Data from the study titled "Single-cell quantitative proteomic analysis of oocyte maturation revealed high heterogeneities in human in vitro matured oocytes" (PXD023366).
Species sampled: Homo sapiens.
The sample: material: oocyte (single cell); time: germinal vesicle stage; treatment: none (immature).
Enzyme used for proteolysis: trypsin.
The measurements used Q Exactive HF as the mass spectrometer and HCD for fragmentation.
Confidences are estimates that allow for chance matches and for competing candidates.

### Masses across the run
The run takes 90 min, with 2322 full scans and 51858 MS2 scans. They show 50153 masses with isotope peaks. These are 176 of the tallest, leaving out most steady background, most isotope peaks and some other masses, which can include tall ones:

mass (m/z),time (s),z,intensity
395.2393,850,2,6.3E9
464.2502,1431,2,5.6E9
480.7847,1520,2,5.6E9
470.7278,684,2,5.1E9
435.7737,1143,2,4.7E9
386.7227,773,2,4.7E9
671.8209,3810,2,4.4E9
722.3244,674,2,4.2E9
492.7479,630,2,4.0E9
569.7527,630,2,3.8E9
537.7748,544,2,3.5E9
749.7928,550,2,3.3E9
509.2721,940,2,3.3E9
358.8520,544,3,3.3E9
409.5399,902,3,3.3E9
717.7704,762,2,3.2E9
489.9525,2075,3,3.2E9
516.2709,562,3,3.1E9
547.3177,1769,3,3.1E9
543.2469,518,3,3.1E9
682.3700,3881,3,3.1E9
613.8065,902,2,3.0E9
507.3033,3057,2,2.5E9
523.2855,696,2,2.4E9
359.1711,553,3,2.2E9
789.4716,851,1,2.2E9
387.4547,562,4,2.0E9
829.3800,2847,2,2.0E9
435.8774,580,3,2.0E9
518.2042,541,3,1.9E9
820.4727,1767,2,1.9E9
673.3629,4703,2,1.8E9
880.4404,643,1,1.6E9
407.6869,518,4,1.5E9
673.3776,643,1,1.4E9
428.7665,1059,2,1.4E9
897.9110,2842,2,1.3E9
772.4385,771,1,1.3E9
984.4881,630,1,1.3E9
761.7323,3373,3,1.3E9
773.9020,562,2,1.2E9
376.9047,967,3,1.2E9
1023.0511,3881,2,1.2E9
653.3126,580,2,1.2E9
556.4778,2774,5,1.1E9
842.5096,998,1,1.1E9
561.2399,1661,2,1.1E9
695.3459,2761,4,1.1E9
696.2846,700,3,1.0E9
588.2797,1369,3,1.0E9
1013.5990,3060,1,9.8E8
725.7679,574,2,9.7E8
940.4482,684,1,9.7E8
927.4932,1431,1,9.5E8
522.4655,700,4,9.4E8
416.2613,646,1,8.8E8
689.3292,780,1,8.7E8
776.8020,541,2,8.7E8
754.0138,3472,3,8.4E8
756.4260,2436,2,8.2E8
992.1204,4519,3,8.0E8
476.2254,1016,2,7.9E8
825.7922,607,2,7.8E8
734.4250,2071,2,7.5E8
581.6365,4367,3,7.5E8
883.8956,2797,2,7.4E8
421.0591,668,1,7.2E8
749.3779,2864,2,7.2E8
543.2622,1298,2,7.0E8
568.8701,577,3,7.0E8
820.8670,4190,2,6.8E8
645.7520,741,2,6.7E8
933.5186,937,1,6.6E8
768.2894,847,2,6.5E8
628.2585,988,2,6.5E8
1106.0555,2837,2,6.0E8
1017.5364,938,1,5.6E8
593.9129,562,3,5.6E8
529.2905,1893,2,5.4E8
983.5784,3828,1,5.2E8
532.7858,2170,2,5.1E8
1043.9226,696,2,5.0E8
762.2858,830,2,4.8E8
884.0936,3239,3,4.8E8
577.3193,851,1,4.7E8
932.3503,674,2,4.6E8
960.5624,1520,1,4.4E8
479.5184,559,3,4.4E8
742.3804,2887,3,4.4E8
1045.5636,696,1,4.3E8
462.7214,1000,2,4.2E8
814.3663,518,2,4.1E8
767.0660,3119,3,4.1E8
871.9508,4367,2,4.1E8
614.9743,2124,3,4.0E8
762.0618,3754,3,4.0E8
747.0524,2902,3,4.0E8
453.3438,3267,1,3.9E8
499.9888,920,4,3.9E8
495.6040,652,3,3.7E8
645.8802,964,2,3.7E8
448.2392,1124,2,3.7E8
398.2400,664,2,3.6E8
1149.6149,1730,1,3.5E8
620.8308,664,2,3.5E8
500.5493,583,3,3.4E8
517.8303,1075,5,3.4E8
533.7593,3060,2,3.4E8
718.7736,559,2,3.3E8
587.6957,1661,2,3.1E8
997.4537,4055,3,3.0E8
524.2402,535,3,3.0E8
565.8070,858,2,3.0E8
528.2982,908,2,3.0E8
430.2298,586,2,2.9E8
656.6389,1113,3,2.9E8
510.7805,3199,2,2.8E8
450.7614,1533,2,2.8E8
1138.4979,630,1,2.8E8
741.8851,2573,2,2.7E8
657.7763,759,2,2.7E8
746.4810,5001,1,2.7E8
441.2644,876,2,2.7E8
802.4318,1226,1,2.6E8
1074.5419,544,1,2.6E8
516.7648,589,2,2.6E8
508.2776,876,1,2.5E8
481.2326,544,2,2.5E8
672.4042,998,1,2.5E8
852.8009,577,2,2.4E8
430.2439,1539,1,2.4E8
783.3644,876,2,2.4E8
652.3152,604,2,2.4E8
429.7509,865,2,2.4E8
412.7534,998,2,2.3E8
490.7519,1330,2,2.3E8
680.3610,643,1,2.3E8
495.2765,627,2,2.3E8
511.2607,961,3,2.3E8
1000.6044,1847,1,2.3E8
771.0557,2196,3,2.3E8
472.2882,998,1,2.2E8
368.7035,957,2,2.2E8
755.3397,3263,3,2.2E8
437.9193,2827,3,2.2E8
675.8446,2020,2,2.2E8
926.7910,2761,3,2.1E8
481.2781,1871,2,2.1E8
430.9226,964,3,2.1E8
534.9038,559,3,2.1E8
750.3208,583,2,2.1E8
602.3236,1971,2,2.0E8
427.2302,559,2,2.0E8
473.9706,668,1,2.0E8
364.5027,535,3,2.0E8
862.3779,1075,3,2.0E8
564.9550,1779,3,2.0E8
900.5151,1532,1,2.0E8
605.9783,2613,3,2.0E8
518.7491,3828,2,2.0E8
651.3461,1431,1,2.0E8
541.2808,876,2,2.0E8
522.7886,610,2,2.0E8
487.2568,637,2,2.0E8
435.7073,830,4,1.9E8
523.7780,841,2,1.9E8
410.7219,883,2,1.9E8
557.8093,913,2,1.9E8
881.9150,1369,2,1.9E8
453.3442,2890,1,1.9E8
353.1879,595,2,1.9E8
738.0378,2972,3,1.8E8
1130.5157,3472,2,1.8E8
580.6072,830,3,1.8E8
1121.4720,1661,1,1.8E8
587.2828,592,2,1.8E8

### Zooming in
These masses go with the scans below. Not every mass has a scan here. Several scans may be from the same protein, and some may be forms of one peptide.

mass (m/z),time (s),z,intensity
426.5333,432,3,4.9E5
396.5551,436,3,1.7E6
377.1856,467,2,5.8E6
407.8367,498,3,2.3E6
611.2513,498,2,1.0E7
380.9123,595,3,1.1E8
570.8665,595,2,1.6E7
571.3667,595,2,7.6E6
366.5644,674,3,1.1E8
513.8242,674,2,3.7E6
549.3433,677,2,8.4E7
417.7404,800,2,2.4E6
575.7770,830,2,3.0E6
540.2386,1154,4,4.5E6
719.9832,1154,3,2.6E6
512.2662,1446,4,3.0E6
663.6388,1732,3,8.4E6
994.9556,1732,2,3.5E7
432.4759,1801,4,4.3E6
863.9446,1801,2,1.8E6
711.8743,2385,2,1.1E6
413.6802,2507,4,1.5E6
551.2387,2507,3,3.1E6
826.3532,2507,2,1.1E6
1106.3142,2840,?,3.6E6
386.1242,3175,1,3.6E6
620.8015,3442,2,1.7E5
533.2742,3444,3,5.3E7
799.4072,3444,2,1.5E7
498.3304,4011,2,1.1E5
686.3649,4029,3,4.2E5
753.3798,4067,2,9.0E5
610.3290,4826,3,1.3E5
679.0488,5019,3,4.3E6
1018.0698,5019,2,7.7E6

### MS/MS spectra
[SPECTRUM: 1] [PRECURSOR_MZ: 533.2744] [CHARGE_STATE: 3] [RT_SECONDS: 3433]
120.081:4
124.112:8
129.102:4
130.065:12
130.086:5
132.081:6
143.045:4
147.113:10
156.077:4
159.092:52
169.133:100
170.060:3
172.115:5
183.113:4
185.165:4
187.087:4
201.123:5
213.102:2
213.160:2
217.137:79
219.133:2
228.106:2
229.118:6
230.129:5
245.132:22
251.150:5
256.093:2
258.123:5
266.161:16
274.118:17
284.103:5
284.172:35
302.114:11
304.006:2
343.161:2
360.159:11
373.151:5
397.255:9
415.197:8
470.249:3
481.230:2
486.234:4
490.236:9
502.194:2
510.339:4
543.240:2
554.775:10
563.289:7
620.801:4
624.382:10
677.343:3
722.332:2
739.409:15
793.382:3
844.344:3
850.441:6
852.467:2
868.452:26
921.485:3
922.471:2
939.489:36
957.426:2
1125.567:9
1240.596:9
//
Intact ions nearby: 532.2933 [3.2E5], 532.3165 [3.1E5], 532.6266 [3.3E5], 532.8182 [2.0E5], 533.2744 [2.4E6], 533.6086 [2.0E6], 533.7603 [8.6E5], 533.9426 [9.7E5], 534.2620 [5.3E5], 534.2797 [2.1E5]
Top hit: LMLDWAEDNLIHK [high, 99%]
Peaks accounted for: 147.113 (y(1)), 284.172 (y(2)), 397.255 (y(3)), 510.339 (y(4)), 624.382 (y(5)), 739.409 (y(6)), 868.452 (y(7)), 939.489 (y(8)), 470.249 (y(8)^2), 1125.567 (y(9)), 563.289 (y(9)^2), 1240.596 (y(10)), 620.801 (y(10)^2), 677.343 (y(11)^2), 245.132 (b(2)), 129.102 (y(1)-H2O), 130.086 (y(1)-NH3), 266.161 (y(2)-H2O), 850.441 (y(7)-H2O), 921.485 (y(8)-H2O), 554.775 (y(9)-NH3^2), 217.137 (a(2)), 201.123 (internal LD-CO), 229.118 (internal LD), 230.129 (internal WA-CO), 251.150 (internal IH), 258.123 (internal WA), 274.118 (internal DW-CO), 302.114 (internal DW), 343.161 (internal DNL), 360.159 (internal MLD), 373.151 (internal DWA), 415.197 (internal LDW), 486.234 (internal LDWA), 502.194 (internal DWAE), 159.092 (W immonium)

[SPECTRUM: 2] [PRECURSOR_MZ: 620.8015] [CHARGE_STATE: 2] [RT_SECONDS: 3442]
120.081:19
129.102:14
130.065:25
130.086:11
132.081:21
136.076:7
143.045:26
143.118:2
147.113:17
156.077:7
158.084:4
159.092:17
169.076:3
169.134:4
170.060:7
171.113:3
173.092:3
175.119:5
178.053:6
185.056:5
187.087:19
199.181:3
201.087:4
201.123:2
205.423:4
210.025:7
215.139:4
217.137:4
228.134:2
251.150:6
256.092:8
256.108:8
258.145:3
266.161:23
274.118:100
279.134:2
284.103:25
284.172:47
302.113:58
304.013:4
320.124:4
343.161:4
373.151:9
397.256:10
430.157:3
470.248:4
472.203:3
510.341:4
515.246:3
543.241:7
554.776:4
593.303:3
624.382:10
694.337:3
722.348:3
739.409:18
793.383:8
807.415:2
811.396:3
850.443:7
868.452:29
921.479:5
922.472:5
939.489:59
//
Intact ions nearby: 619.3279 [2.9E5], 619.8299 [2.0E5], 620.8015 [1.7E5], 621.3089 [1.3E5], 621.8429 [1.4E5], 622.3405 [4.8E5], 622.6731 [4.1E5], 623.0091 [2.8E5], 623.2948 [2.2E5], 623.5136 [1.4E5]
Relative to scan 1, this peptide measures about 357.21 Da lighter. The peaks in common include that scan's y(2), y(3), y(4), y(5), y(6), y(7), y(8) and y(8)^2.
Top hit: DWAEDNLIHK [high, 99%]
Peaks accounted for: 147.113 (y(1)), 284.172 (y(2)), 397.256 (y(3)), 510.341 (y(4)), 624.382 (y(5)), 739.409 (y(6)), 868.452 (y(7)), 939.489 (y(8)), 470.248 (y(8)^2), 302.113 (b(2)), 373.151 (b(3)), 129.102 (y(1)-H2O), 130.086 (y(1)-NH3), 266.161 (y(2)-H2O), 850.443 (y(7)-H2O), 921.479 (y(8)-H2O), 554.776 (y(9)-NH3^2), 284.103 (b(2)-H2O), 274.118 (a(2)), 173.092 (internal AE-CO), 201.087 (internal AE), 228.134 (internal NL), 251.150 (internal IH), 343.161 (internal DNL), 430.157 (internal AEDN), 472.203 (internal EDNL), 159.092 (W immonium)

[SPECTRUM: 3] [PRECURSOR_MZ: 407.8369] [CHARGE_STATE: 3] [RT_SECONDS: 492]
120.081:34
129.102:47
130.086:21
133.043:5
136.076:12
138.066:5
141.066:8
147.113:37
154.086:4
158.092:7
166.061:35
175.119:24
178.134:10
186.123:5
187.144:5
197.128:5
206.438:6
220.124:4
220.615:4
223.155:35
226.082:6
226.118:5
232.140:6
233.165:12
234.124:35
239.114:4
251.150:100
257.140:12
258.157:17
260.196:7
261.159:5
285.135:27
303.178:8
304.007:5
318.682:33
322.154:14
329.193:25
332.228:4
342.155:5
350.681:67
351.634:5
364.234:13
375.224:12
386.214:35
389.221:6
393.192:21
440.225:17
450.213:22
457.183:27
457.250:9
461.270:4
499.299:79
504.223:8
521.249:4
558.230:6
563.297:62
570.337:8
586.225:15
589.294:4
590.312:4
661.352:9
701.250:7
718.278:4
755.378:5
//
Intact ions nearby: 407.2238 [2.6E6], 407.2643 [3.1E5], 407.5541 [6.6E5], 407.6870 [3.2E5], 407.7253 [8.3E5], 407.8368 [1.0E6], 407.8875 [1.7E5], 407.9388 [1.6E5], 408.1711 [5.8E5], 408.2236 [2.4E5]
Top hit: HFGDEDQAM(+15.99)R [high, 99%]
Peaks accounted for: 175.119 (y(1)), 322.154 (y(2)), 393.192 (y(3)), 521.249 (y(4)), 285.135 (b(2)), 342.155 (b(3)), 457.183 (b(4)), 586.225 (b(5)), 701.250 (b(6)), 158.092 (y(1)-NH3), 258.157 (y(2)-CH4SO), 329.193 (y(3)-CH4SO), 457.250 (y(4)-CH4SO), 504.223 (y(4)-NH3), 257.140 (a(2)), 558.230 (a(5)), 120.081 (F immonium)
Further peaks fit a co-eluting peptide: ADDKETC(+57.02)FAEEGKK (4+), giving 147.113 (y(1)), 332.228 (y(3)), 461.270 (y(4)), 590.312 (y(5)), 661.352 (y(6))

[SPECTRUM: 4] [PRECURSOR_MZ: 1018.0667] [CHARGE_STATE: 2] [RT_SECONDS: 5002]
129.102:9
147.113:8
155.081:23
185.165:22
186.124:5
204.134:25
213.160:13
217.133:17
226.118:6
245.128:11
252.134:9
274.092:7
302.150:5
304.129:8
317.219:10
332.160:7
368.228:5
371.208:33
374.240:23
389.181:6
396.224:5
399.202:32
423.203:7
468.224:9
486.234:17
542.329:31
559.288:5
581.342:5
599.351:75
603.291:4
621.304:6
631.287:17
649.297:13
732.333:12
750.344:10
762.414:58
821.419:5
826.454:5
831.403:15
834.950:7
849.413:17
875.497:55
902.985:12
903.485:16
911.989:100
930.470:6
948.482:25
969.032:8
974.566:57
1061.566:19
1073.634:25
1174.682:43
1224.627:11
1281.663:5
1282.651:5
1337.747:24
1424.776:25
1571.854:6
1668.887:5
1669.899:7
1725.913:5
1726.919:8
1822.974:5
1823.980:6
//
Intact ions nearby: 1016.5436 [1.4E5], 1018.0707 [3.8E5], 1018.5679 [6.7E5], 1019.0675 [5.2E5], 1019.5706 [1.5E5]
Top hit: VLPGPFSYTVVLYGPAGLGK [high, 99%]
Peaks accounted for: 147.113 (y(1)), 204.134 (y(2)), 317.219 (y(3)), 374.240 (y(4)), 542.329 (y(6)), 599.351 (y(7)), 762.414 (y(8)), 875.497 (y(9)), 974.566 (y(10)), 1073.634 (y(11)), 1174.682 (y(12)), 1337.747 (y(13)), 1424.776 (y(14)), 1571.854 (y(15)), 1668.887 (y(16)), 834.950 (y(16)^2), 1725.913 (y(17)), 1822.974 (y(18)), 911.989 (y(18)^2), 213.160 (b(2)), 1061.566 (b(10)), 129.102 (y(1)-H2O), 186.124 (y(2)-H2O), 902.985 (y(18)-H2O^2), 903.485 (y(18)-NH3^2), 185.165 (a(2)), 155.081 (internal PG), 217.133 (internal PF-CO), 226.118 (internal GPA), 245.128 (internal PF), 252.134 (internal PGP), 302.150 (internal GPF), 332.160 (internal PFS), 389.181 (internal GPFS), 396.224 (internal PAGLG), 399.202 (internal PGPF), 486.234 (internal PGPFS), 649.297 (internal PGPFSY), 1669.899 (y(16) M+1), 1726.919 (y(17) M+1), 1823.980 (y(18) M+1)

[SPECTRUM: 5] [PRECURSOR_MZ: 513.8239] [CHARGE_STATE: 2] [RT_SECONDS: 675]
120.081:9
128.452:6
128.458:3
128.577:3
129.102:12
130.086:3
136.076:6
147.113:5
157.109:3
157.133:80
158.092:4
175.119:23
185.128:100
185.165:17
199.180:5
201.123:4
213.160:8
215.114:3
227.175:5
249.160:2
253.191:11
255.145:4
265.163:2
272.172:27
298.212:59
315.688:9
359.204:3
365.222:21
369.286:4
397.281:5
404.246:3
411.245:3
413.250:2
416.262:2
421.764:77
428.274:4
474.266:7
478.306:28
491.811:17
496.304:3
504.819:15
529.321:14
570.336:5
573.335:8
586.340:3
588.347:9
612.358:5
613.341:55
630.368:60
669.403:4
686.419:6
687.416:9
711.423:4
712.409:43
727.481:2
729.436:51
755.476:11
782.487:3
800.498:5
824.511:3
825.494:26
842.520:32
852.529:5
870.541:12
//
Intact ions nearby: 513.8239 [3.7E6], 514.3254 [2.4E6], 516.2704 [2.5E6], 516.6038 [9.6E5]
Top hit: ALLVTTRPR [high, 99%]
Peaks accounted for: 175.119 (y(1)), 272.172 (y(2)), 428.274 (y(3)), 529.321 (y(4)), 265.163 (y(4)^2), 630.368 (y(5)), 315.688 (y(5)^2), 729.436 (y(6)), 365.222 (y(6)^2), 842.520 (y(7)), 421.764 (y(7)^2), 478.306 (y(8)^2), 185.128 (b(2)), 298.212 (b(3)), 397.281 (b(4)), 755.476 (b(7)), 852.529 (b(8)), 157.109 (y(1)-H2O), 158.092 (y(1)-NH3), 255.145 (y(2)-NH3), 411.245 (y(3)-NH3), 612.358 (y(5)-H2O), 613.341 (y(5)-NH3), 711.423 (y(6)-H2O), 712.409 (y(6)-NH3), 824.511 (y(7)-H2O), 825.494 (y(7)-NH3), 413.250 (y(7)-NH3^2), 157.133 (a(2)), 369.286 (a(4)), 727.481 (a(7)), 504.819 (prec-H2O^2), 185.165 (internal LV-CO), 199.180 (internal LL-CO), 201.123 (internal VT), 213.160 (internal LV), 227.175 (internal LL), 359.204 (internal TTR)

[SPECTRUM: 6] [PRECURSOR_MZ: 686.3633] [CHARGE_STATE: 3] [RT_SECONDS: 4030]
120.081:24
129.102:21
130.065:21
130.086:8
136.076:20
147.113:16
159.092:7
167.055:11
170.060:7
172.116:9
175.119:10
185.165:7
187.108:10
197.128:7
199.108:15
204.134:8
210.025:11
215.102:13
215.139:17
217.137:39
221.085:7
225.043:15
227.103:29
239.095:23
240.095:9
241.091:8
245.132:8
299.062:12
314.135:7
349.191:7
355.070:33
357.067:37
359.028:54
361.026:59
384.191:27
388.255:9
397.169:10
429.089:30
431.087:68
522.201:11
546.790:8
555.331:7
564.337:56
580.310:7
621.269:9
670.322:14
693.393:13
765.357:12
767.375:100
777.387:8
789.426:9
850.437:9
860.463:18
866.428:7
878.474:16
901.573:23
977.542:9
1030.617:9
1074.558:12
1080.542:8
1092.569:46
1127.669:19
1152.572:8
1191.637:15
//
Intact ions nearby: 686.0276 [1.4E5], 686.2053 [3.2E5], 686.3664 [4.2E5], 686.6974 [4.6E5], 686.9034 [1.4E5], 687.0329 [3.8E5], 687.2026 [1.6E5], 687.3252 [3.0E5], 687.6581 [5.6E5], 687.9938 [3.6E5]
Top hit: EISLHLNAVDVVPSSFCVK [high, 99%]
Peaks accounted for: 147.113 (y(1)), 349.191 (y(3)), 670.322 (y(6)), 767.375 (y(7)), 384.191 (y(7)^2), 1080.542 (y(10)), 580.310 (b(5)), 693.393 (b(6)), 878.474 (b(8)), 977.542 (b(9)), 1092.569 (b(10)), 546.790 (b(10)^2), 1191.637 (b(11)), 129.102 (y(1)-H2O), 130.086 (y(1)-NH3), 789.426 (b(7)-H2O), 860.463 (b(8)-H2O), 1074.558 (b(10)-H2O), 215.139 (a(2)), 522.201 (internal PSSFC), 621.269 (internal PSSFCV), 120.081 (F immonium)

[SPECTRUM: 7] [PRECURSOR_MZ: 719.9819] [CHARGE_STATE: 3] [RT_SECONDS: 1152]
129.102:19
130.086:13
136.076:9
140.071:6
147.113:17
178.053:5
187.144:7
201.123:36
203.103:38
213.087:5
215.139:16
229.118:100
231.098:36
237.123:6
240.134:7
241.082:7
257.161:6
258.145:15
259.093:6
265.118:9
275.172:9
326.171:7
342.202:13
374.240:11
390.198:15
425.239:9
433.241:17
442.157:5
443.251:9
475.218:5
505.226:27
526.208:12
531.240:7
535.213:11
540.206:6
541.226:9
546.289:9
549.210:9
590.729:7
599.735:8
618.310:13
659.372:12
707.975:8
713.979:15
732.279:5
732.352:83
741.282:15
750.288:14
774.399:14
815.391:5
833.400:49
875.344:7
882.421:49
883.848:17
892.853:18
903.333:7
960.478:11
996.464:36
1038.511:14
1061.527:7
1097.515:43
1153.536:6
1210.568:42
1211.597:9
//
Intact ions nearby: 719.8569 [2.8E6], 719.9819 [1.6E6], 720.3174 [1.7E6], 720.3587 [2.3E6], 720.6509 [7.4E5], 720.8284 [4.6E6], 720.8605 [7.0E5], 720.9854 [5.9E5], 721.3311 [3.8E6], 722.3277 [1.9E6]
Top hit: EEEEDRDGHTWDIGDVQK [high, 99%]
Peaks accounted for: 147.113 (y(1)), 275.172 (y(2)), 374.240 (y(3)), 546.289 (y(5)), 659.372 (y(6)), 774.399 (y(7)), 960.478 (y(8)), 1061.527 (y(9)), 259.093 (b(2)), 903.333 (b(7)), 549.210 (b(9)^2), 599.735 (b(10)^2), 750.288 (b(12)^2), 892.853 (b(15)^2), 129.102 (y(1)-H2O), 130.086 (y(1)-NH3), 257.161 (y(2)-H2O), 258.145 (y(2)-NH3), 241.082 (b(2)-H2O), 540.206 (b(9)-H2O^2), 590.729 (b(10)-H2O^2), 741.282 (b(12)-H2O^2), 883.848 (b(15)-H2O^2), 231.098 (a(2)), 875.344 (a(7)), 713.979 (prec-H2O^3)
Further peaks fit a co-eluting peptide: VEITYTPSDGTQK (2+), giving 229.118 (b(2)), 342.202 (b(3)), 433.241 (y(4)), 443.251 (b(4)), 732.352 (y(7)), 833.400 (y(8)), 996.464 (y(9)), 1097.515 (y(10))

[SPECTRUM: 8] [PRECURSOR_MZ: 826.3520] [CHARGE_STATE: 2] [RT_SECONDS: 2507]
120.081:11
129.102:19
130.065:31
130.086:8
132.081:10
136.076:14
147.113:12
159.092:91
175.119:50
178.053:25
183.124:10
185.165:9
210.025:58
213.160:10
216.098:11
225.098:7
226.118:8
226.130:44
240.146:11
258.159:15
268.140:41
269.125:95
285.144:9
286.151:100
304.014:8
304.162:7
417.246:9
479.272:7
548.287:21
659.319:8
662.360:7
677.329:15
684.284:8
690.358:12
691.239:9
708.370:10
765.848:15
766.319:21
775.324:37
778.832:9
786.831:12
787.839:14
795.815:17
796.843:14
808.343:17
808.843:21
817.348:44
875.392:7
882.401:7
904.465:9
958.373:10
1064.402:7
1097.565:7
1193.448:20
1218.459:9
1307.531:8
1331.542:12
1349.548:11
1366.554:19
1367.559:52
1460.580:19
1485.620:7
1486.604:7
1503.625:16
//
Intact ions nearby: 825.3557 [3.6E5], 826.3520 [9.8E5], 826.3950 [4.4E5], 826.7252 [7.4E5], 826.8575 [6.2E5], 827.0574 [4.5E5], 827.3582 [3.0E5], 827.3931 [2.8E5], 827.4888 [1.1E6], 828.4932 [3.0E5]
Top hit: ERPPLDVDEMLER, carrying an iron(III) ion in place of three protons (+52.911 Da) at an undetermined site [fairly high, 90%]
Peaks accounted for: 175.119 (y(1)), 304.162 (y(2)), 417.246 (y(3)), 548.287 (y(4)), 677.329 (y(5)), 1366.554 (y(11)), 286.151 (b(2)), 659.319 (y(5)-H2O), 775.324 (y(6)-NH3), 268.140 (b(2)-H2O), 269.125 (b(2)-NH3), 258.159 (a(2)), 817.348 (prec-H2O^2)

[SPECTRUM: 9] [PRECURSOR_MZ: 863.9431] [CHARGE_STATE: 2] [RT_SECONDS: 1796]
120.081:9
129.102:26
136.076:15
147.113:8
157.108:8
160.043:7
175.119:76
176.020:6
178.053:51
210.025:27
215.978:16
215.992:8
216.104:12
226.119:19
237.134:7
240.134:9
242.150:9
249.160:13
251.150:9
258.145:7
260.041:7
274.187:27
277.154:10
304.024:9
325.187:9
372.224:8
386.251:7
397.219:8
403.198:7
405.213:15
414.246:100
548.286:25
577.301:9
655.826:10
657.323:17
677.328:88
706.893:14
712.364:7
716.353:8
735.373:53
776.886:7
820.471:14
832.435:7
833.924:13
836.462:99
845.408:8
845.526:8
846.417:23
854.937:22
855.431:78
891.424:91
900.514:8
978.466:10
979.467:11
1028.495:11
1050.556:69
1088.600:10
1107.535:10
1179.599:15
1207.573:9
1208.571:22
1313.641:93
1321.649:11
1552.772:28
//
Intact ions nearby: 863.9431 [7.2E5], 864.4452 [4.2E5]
Relative to scan 8, the neutral mass is about 75.18 Da heavier. Shared peaks include that scan's y(1), y(4) and y(5).
Top hit: KERPPLDVDEMLER [high, 99%]
Peaks accounted for: 175.119 (y(1)), 548.286 (y(4)), 677.328 (y(5)), 891.424 (y(7)), 1313.641 (y(11)), 657.323 (y(11)^2), 735.373 (y(12)^2), 258.145 (b(2)), 414.246 (b(3)), 836.462 (b(7)), 1050.556 (b(9)), 1179.599 (b(10)), 655.826 (b(11)^2), 712.364 (b(12)^2), 1552.772 (b(13)), 776.886 (b(13)^2), 157.108 (y(1)-H2O), 240.134 (b(2)-H2O), 397.219 (b(3)-NH3), 386.251 (a(3)), 854.937 (prec-H2O^2), 855.431 (prec-NH3^2)

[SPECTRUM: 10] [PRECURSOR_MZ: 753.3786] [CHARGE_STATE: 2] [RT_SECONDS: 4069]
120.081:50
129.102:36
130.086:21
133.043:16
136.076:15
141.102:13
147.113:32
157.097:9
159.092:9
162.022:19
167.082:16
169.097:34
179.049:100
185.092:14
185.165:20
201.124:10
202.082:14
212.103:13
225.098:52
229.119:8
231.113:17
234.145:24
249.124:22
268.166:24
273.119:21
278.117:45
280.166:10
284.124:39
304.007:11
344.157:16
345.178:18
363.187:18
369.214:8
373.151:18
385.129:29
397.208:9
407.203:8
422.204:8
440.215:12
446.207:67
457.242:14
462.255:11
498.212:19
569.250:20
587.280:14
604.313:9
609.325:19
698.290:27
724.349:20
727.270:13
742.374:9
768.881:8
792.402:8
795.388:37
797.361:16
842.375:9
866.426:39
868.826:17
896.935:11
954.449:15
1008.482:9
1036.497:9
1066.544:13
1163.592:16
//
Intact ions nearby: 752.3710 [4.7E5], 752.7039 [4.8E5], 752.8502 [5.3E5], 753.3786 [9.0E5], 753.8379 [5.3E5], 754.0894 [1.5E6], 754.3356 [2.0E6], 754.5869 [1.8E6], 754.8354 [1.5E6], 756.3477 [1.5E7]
Top hit: SNAALFQLGSAPAVC(+57.02) [high, 99%]
Peaks accounted for: 179.049 (y(1)), 278.117 (y(2)), 446.207 (y(4)), 202.082 (b(2)), 273.119 (b(3)), 344.157 (b(4)), 457.242 (b(5)), 604.313 (b(6)), 440.215 (b(5)-NH3), 587.280 (b(6)-NH3), 268.166 (internal PAV), 120.081 (F immonium), 133.043 (C(cam) immonium)

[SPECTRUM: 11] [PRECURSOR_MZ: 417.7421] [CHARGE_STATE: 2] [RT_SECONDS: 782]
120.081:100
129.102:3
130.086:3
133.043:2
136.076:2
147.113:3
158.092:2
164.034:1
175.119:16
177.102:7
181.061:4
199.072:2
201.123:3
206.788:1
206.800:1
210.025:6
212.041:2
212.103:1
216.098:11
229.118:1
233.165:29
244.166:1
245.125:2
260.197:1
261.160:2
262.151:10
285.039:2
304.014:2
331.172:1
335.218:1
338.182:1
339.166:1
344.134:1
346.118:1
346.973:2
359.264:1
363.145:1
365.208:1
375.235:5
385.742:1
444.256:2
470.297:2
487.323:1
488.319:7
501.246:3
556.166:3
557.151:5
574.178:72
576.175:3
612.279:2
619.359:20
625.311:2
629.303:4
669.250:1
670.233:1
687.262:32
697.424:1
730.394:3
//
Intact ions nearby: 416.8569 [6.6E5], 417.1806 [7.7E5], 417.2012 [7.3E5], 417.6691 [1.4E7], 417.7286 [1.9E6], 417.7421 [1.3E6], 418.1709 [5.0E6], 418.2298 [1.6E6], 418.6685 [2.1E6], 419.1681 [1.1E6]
Top hit: M(+15.99)SLQVIK [fairly high, 90%]
Peaks accounted for: 147.113 (y(1)), 260.197 (y(2)), 359.264 (y(3)), 487.323 (y(4)), 244.166 (y(4)^2), 129.102 (y(1)-H2O), 130.086 (y(1)-NH3), 470.297 (y(4)-NH3), 335.218 (y(6)-H2O^2), 385.742 (prec-CH4SO^2)

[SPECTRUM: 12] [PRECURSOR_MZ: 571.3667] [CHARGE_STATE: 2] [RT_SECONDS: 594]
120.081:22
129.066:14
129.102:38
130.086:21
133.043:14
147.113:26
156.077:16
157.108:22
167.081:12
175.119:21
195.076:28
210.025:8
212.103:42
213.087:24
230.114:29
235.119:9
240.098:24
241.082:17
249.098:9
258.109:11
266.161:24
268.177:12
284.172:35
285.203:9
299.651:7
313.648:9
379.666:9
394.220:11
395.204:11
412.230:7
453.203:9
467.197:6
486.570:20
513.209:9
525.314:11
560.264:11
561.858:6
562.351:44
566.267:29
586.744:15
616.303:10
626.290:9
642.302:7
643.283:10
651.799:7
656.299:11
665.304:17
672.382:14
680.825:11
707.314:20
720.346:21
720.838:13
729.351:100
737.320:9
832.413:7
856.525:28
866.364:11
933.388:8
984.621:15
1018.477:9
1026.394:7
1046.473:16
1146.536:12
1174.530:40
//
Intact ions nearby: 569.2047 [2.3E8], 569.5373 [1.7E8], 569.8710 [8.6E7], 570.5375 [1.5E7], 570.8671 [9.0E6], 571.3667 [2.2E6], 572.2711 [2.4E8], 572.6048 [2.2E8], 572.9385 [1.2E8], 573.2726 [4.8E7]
Top hit: RKPLSLGITR isolated at M+1 [medium, 65%]; else other [very low, 35%]
Peaks accounted for: 175.119 (y(1)), 856.525 (y(8)), 984.621 (y(9)), 285.203 (b(2)), 157.108 (y(1)-H2O), 268.177 (b(2)-NH3), 561.858 (prec-H2O^2), 562.351 (prec-NH3^2)

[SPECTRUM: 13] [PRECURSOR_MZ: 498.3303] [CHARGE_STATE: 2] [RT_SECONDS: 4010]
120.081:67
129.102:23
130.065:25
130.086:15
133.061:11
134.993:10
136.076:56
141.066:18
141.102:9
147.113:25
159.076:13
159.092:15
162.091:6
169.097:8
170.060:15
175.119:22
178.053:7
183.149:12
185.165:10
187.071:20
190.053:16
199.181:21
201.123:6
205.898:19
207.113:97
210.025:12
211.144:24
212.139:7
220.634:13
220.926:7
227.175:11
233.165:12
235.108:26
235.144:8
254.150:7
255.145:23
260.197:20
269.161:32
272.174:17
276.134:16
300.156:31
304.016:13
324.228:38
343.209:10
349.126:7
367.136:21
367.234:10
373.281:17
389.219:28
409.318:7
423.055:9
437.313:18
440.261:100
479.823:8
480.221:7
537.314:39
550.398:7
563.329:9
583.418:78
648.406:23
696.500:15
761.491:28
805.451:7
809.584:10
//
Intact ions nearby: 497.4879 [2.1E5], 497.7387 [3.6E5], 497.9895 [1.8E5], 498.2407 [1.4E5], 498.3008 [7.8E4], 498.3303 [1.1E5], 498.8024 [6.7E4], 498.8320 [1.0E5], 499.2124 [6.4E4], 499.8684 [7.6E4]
Top hit: ADLIPLLLK [high, 99%]
Peaks accounted for: 147.113 (y(1)), 260.197 (y(2)), 373.281 (y(3)), 583.418 (y(5)), 696.500 (y(6)), 809.584 (y(7)), 187.071 (b(2)), 300.156 (b(3)), 129.102 (y(1)-H2O), 130.086 (y(1)-NH3), 159.076 (a(2))

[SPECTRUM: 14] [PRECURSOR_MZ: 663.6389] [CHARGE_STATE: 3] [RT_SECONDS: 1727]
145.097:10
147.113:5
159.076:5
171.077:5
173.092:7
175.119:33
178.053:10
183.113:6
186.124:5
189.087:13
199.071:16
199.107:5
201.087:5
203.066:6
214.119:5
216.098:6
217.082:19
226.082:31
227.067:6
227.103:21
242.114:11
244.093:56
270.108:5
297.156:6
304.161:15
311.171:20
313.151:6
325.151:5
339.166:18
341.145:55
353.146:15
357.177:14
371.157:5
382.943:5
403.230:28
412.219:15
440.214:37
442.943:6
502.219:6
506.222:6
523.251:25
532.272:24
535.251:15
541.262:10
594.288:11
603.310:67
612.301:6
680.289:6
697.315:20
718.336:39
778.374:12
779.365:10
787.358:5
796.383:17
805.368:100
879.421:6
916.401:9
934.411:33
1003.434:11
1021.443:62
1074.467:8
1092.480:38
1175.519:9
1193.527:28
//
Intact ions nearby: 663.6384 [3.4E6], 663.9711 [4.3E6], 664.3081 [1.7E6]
Top hit: ENLPENVTASESDAEVER [high, 99%]
Peaks accounted for: 175.119 (y(1)), 304.161 (y(2)), 403.230 (y(3)), 532.272 (y(4)), 603.310 (y(5)), 718.336 (y(6)), 805.368 (y(7)), 934.411 (y(8)), 1021.443 (y(9)), 1092.480 (y(10)), 1193.527 (y(11)), 244.093 (b(2)), 357.177 (b(3)), 697.315 (b(6)), 796.383 (b(7)), 787.358 (y(7)-H2O), 916.401 (y(8)-H2O), 1003.434 (y(9)-H2O), 502.219 (y(9)-H2O^2), 1074.467 (y(10)-H2O), 1175.519 (y(11)-H2O), 226.082 (b(2)-H2O), 227.067 (b(2)-NH3), 339.166 (b(3)-H2O), 680.289 (b(6)-NH3), 778.374 (b(7)-H2O), 879.421 (b(8)-H2O), 216.098 (a(2)), 145.097 (internal TA-CO), 159.076 (internal AS), 173.092 (internal TA), 186.124 (internal NV-CO), 189.087 (internal SE-CO), 199.071 (internal SE-H2O), 199.107 (internal PE-CO), 201.087 (internal AE), 203.066 (internal SD), 214.119 (internal NV), 217.082 (internal SE), 227.103 (internal PE), 341.145 (internal PEN), 440.214 (internal PENV), 541.262 (internal PENVT), 612.301 (internal PENVTA)

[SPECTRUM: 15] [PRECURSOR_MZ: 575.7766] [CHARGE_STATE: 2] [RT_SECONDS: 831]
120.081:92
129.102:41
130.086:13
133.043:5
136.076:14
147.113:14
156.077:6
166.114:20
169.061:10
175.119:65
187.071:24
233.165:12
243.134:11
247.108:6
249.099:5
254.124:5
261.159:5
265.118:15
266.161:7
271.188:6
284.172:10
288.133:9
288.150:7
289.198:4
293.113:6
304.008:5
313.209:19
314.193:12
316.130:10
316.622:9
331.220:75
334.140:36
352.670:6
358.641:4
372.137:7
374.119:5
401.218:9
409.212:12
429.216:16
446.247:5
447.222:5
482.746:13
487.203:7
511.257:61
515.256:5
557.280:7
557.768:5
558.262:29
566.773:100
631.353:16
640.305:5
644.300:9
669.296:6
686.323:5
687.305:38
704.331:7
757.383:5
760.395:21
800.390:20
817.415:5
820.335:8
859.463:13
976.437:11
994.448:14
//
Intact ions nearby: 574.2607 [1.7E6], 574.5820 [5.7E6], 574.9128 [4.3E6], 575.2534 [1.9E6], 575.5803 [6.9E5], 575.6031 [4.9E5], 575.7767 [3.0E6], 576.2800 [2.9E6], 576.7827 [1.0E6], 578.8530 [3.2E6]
Top hit: EGFLEEDRR [high, 99%]
Peaks accounted for: 175.119 (y(1)), 331.220 (y(2)), 446.247 (y(3)), 288.150 (y(4)^2), 704.331 (y(5)), 352.670 (y(5)^2), 817.415 (y(6)), 409.212 (y(6)^2), 482.746 (y(7)^2), 511.257 (y(8)^2), 187.071 (b(2)), 334.140 (b(3)), 447.222 (b(4)), 820.335 (b(7)), 976.437 (b(8)), 313.209 (y(2)-H2O), 314.193 (y(2)-NH3), 557.280 (y(4)-H2O), 686.323 (y(5)-H2O), 800.390 (y(6)-NH3), 169.061 (b(2)-H2O), 316.130 (b(3)-H2O), 429.216 (b(4)-H2O), 687.305 (b(6)-H2O), 566.773 (prec-H2O^2), 233.165 (internal FL-CO), 243.134 (internal LE), 261.159 (internal FL), 374.119 (internal EED), 487.203 (internal LEED), 120.081 (F immonium)

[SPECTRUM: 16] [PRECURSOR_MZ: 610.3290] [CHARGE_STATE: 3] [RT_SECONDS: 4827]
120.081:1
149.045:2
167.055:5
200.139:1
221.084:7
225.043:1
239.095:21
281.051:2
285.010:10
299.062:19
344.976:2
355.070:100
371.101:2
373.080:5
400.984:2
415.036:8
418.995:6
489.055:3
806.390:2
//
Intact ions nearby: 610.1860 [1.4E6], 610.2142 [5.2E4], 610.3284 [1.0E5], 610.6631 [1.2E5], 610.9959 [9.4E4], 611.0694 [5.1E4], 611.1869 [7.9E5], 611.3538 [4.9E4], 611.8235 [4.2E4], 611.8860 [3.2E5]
Top hit: NLQALLEQLSQDELSK [low, 60%]; else other [low, 40%]
Peaks accounted for: 806.390 (y(7)), 200.139 (a(2))

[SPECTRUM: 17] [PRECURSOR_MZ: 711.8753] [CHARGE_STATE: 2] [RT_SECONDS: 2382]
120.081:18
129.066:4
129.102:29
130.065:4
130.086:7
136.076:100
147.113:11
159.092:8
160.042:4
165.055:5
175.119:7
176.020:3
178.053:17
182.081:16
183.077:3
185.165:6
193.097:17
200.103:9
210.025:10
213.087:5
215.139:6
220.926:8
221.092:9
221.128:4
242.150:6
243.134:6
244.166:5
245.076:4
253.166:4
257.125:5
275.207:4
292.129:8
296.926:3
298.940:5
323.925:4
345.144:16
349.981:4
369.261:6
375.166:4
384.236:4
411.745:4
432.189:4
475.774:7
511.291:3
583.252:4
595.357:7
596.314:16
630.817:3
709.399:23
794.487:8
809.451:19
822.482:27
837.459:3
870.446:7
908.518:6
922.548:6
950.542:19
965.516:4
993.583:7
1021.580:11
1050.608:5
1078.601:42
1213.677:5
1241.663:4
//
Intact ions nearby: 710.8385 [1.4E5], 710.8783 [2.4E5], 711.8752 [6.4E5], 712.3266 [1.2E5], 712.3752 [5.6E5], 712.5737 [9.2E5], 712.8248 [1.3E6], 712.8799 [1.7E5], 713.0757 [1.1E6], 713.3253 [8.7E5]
Top hit: LRNPDLIQAGYY [high, 99%]
Peaks accounted for: 182.081 (y(1)), 345.144 (y(2)), 384.236 (b(3)), 596.314 (b(5)), 709.399 (b(6)), 822.482 (b(7)), 411.745 (b(7)^2), 950.542 (b(8)), 475.774 (b(8)^2), 1021.580 (b(9)), 511.291 (b(9)^2), 1078.601 (b(10)), 1241.663 (b(11)), 253.166 (b(2)-NH3), 794.487 (a(7)), 922.548 (a(8)), 993.583 (a(9)), 1050.608 (a(10)), 1213.677 (a(11)), 129.066 (internal AG), 193.097 (internal GY-CO), 200.103 (internal QA), 213.087 (internal PD), 221.092 (internal GY), 242.150 (internal IQ), 257.125 (internal QAG), 292.129 (internal AGY), 136.076 (Y immonium)

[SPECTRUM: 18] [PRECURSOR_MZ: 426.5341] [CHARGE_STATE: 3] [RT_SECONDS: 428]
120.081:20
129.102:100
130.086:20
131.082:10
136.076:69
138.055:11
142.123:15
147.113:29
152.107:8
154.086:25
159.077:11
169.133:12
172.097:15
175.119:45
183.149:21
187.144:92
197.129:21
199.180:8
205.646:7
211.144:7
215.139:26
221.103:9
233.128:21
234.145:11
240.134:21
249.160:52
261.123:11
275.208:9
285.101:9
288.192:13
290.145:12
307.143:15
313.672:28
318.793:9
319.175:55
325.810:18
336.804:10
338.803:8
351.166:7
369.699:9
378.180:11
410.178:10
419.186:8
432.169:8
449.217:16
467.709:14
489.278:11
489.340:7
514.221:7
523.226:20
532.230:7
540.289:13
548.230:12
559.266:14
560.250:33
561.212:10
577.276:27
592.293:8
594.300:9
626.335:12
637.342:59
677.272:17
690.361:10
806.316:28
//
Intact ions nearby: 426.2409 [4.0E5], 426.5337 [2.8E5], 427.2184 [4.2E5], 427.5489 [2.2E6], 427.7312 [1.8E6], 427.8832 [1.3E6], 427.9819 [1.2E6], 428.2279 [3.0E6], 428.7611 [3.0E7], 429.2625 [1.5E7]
Top hit: TLEKEEEEDR [high, 99%]
Peaks accounted for: 175.119 (y(1)), 290.145 (y(2)), 419.186 (y(3)), 548.230 (y(4)), 677.272 (y(5)), 806.316 (y(6)), 467.709 (y(7)^2), 532.230 (y(8)^2), 215.139 (b(2)), 523.226 (y(8)-H2O^2), 197.129 (b(2)-H2O), 187.144 (a(2))

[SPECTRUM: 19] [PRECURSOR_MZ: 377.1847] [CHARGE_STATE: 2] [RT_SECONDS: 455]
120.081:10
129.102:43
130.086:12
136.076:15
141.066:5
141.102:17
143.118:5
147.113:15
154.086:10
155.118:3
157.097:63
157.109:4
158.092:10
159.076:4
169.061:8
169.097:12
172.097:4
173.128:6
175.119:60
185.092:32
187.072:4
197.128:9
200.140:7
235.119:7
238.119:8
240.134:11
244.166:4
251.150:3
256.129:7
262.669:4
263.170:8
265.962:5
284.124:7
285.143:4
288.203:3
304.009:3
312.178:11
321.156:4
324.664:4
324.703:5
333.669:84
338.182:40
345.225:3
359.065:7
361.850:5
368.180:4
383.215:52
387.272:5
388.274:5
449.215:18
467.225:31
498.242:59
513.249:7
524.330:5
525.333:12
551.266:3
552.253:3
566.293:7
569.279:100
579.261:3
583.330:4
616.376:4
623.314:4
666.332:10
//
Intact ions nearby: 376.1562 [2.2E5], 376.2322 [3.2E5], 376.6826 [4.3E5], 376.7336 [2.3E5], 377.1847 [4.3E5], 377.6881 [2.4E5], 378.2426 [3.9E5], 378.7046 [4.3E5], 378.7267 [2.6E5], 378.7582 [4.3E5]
Top hit: SPADAHR [high, 99%]
Peaks accounted for: 175.119 (y(1)), 312.178 (y(2)), 383.215 (y(3)), 498.242 (y(4)), 569.279 (y(5)), 285.143 (y(5)^2), 666.332 (y(6)), 333.669 (y(6)^2), 185.092 (b(2)), 256.129 (b(3)), 157.109 (y(1)-H2O), 158.092 (y(1)-NH3), 551.266 (y(5)-H2O), 552.253 (y(5)-NH3), 324.664 (y(6)-H2O^2), 238.119 (b(3)-H2O), 157.097 (a(2)), 368.180 (prec-H2O^2), 141.102 (internal PA-CO), 159.076 (internal AD-CO), 169.097 (internal PA), 187.072 (internal AD), 284.124 (internal PAD)

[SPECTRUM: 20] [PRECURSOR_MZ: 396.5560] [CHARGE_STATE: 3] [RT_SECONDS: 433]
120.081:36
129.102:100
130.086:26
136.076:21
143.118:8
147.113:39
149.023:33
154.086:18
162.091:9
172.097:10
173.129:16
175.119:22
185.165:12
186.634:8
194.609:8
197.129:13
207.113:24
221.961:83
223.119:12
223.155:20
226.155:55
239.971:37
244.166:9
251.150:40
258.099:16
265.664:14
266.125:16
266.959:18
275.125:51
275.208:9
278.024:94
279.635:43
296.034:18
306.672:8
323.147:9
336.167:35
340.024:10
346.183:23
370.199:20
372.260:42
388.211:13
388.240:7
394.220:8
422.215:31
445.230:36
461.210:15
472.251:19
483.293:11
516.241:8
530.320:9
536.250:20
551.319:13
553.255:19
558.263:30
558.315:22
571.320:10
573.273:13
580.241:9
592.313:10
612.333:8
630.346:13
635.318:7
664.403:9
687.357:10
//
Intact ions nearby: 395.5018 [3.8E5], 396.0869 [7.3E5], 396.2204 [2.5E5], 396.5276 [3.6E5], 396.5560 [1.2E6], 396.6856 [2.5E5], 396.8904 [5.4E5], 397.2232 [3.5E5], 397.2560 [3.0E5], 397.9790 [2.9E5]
Top hit: HHLGLEEPKK [high, 99%]
Peaks accounted for: 147.113 (y(1)), 275.208 (y(2)), 372.260 (y(3)), 186.634 (y(3)^2), 630.346 (y(5)), 275.125 (b(2)), 388.211 (b(3)), 194.609 (b(3)^2), 445.230 (b(4)), 223.119 (b(4)^2), 558.315 (b(5)), 687.357 (b(6)), 129.102 (y(1)-H2O), 130.086 (y(1)-NH3), 483.293 (y(4)-H2O), 612.333 (y(5)-H2O), 306.672 (y(5)-H2O^2), 370.199 (b(3)-H2O), 530.320 (a(5))

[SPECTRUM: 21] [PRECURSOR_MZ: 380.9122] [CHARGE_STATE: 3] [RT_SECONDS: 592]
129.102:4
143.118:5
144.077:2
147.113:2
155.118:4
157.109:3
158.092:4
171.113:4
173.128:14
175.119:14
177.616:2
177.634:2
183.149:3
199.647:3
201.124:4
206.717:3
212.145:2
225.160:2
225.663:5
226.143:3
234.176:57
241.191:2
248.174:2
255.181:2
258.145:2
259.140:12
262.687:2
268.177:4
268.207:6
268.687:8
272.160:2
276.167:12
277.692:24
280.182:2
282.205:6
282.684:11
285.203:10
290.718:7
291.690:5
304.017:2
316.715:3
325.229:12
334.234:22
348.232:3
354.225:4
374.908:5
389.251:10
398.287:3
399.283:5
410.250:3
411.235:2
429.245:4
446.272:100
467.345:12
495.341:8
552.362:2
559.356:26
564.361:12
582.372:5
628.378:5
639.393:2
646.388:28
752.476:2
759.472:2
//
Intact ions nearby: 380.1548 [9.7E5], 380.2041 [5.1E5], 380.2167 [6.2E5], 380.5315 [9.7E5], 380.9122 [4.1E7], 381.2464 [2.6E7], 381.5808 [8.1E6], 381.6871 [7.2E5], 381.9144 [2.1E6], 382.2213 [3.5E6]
Top hit: RKPLSLGITR [high, 99%]
Peaks accounted for: 175.119 (y(1)), 276.167 (y(2)), 389.251 (y(3)), 446.272 (y(4)), 559.356 (y(5)), 280.182 (y(5)^2), 646.388 (y(6)), 759.472 (y(7)), 285.203 (b(2)), 495.341 (b(4)), 248.174 (b(4)^2), 582.372 (b(5)), 291.690 (b(5)^2), 348.232 (b(6)^2), 752.476 (b(7)), 157.109 (y(1)-H2O), 158.092 (y(1)-NH3), 259.140 (y(2)-NH3), 429.245 (y(4)-NH3), 628.378 (y(6)-H2O), 268.177 (b(2)-NH3), 564.361 (b(5)-H2O), 282.684 (b(5)-H2O^2), 467.345 (a(4)), 374.908 (prec-H2O^3), 143.118 (internal LG-CO), 171.113 (internal LG), 173.128 (internal LS-CO), 201.124 (internal LS), 258.145 (internal SLG), 272.160 (internal GIT)

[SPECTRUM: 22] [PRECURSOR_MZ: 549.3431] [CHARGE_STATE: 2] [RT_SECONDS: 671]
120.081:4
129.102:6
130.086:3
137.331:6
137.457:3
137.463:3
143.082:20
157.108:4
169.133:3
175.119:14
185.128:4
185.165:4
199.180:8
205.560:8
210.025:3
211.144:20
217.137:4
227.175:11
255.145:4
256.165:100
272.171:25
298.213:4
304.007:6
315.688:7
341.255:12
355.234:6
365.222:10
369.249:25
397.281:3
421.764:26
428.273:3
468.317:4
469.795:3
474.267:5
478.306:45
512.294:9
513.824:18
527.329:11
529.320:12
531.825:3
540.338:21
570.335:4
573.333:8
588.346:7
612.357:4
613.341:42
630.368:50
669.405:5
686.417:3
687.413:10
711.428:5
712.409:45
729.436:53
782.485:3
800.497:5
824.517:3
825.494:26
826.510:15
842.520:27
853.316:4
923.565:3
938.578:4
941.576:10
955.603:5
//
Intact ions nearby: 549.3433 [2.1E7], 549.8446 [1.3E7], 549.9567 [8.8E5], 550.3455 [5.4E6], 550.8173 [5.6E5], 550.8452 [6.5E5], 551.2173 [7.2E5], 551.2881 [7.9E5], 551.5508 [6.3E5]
Relative to scan 5, this peptide measures about 71.04 Da heavier. Shared peaks include scan 5's y(4), y(5), y(5)^2, y(6), y(6)^2, y(7), y(7)^2 and y(8)^2. Moved by the same mass: that scan's b(2) to 256.165 (b(3) here), b(3) to 369.249 (b(4) here), b(4) to 468.317 (b(5) here), b(7) to 826.510 (b(8) here), b(8) to 923.565 (b(9) here).
Top hit: AALLVTTRPR [high, 99%]
Peaks accounted for: 175.119 (y(1)), 272.171 (y(2)), 428.273 (y(3)), 529.320 (y(4)), 630.368 (y(5)), 315.688 (y(5)^2), 729.436 (y(6)), 365.222 (y(6)^2), 842.520 (y(7)), 421.764 (y(7)^2), 955.603 (y(8)), 478.306 (y(8)^2), 513.824 (y(9)^2), 143.082 (b(2)), 256.165 (b(3)), 369.249 (b(4)), 468.317 (b(5)), 826.510 (b(8)), 923.565 (b(9)), 157.108 (y(1)-H2O), 255.145 (y(2)-NH3), 512.294 (y(4)-NH3), 612.357 (y(5)-H2O), 613.341 (y(5)-NH3), 711.428 (y(6)-H2O), 712.409 (y(6)-NH3), 824.517 (y(7)-H2O), 825.494 (y(7)-NH3), 938.578 (y(8)-NH3), 469.795 (y(8)-NH3^2), 341.255 (a(4)), 540.338 (prec-H2O^2), 185.128 (internal AL), 199.180 (internal LL-CO), 227.175 (internal LL), 298.213 (internal ALL), 397.281 (internal ALLV)

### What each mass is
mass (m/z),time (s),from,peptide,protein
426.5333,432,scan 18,TLEKEEEEDR,NLRP2
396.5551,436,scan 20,HHLGLEEPKK,IGFBP2
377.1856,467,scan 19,SPADAHR,NLRP2
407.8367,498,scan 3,HFGDEDQAM(+15.99)R,NLRP2 (or a close relative)
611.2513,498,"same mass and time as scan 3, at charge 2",HFGDEDQAM(+15.99)R,NLRP2 (or a close relative)
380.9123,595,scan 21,RKPLSLGITR,NLRP2
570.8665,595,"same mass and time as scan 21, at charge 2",RKPLSLGITR,NLRP2
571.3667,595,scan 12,RKPLSLGITR isolated at M+1 (uncertain),"NLRP2, if the peptide is right"
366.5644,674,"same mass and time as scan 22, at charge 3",AALLVTTRPR,NLRP2 (or a close relative)
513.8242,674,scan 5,ALLVTTRPR,NLRP2 (or a close relative)
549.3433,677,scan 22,AALLVTTRPR,NLRP2 (or a close relative)
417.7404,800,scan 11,M(+15.99)SLQVIK,NLRP2
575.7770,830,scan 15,EGFLEEDRR,NLRP2 (or a close relative)
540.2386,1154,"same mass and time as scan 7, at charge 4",EEEEDRDGHTWDIGDVQK,NLRP2
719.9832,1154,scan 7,EEEEDRDGHTWDIGDVQK,NLRP2
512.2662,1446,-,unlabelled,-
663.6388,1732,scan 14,ENLPENVTASESDAEVER,NLRP2
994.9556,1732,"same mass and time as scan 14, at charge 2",ENLPENVTASESDAEVER,NLRP2
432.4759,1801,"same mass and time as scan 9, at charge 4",KERPPLDVDEMLER,NLRP2
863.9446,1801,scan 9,KERPPLDVDEMLER,NLRP2
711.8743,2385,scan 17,LRNPDLIQAGYY,NLRP2
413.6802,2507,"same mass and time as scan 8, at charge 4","ERPPLDVDEMLER, carrying an iron(III) ion in place of three protons (+52.911 Da) at an undetermined site",NLRP2
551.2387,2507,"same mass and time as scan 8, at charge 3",ERPPLDVDEMLER with an iron(III) ion in place of three protons (+52.911 Da); the site is not settled,NLRP2
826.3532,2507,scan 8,ERPPLDVDEMLER with an iron(III) ion in place of three protons (+52.911 Da) (unlocalised),NLRP2
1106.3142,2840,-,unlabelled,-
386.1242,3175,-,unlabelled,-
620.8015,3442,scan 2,DWAEDNLIHK,NLRP2
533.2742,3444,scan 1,LMLDWAEDNLIHK,NLRP2
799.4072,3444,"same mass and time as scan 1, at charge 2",LMLDWAEDNLIHK,NLRP2
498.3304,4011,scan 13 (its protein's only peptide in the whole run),ADLIPLLLK,ANKRD27 (rests on one peptide)
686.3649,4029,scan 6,EISLHLNAVDVVPSSFCVK,NLRP2
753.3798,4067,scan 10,SNAALFQLGSAPAVC(+57.02),NLRP2 (or a close relative)
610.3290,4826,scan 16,NLQALLEQLSQDELSK (uncertain),"NLRP2 (or a close relative), if the peptide is right"
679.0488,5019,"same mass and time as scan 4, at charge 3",VLPGPFSYTVVLYGPAGLGK,NLRP2
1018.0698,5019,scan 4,VLPGPFSYTVVLYGPAGLGK,NLRP2

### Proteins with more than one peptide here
- Scans 1, 2, 3, 4, 5, 6, 7, 8, 9, 10, 11, 14, 15, 17, 18, 19, 21 and 22: 18 peptides of NACHT, LRR and PYD domains-containing protein 2 (NLRP2, Q9NX02). These scans cover residues 103-126, 200-219, 226-238, 330-339, 357-365, 371-380, 387-401, 516-537, 545-556, 627-645, 653-677 and 739-745 of its 1062 residues. 5 of the peptides could also come from a close relative. Scans 12 and 16 may belong here too.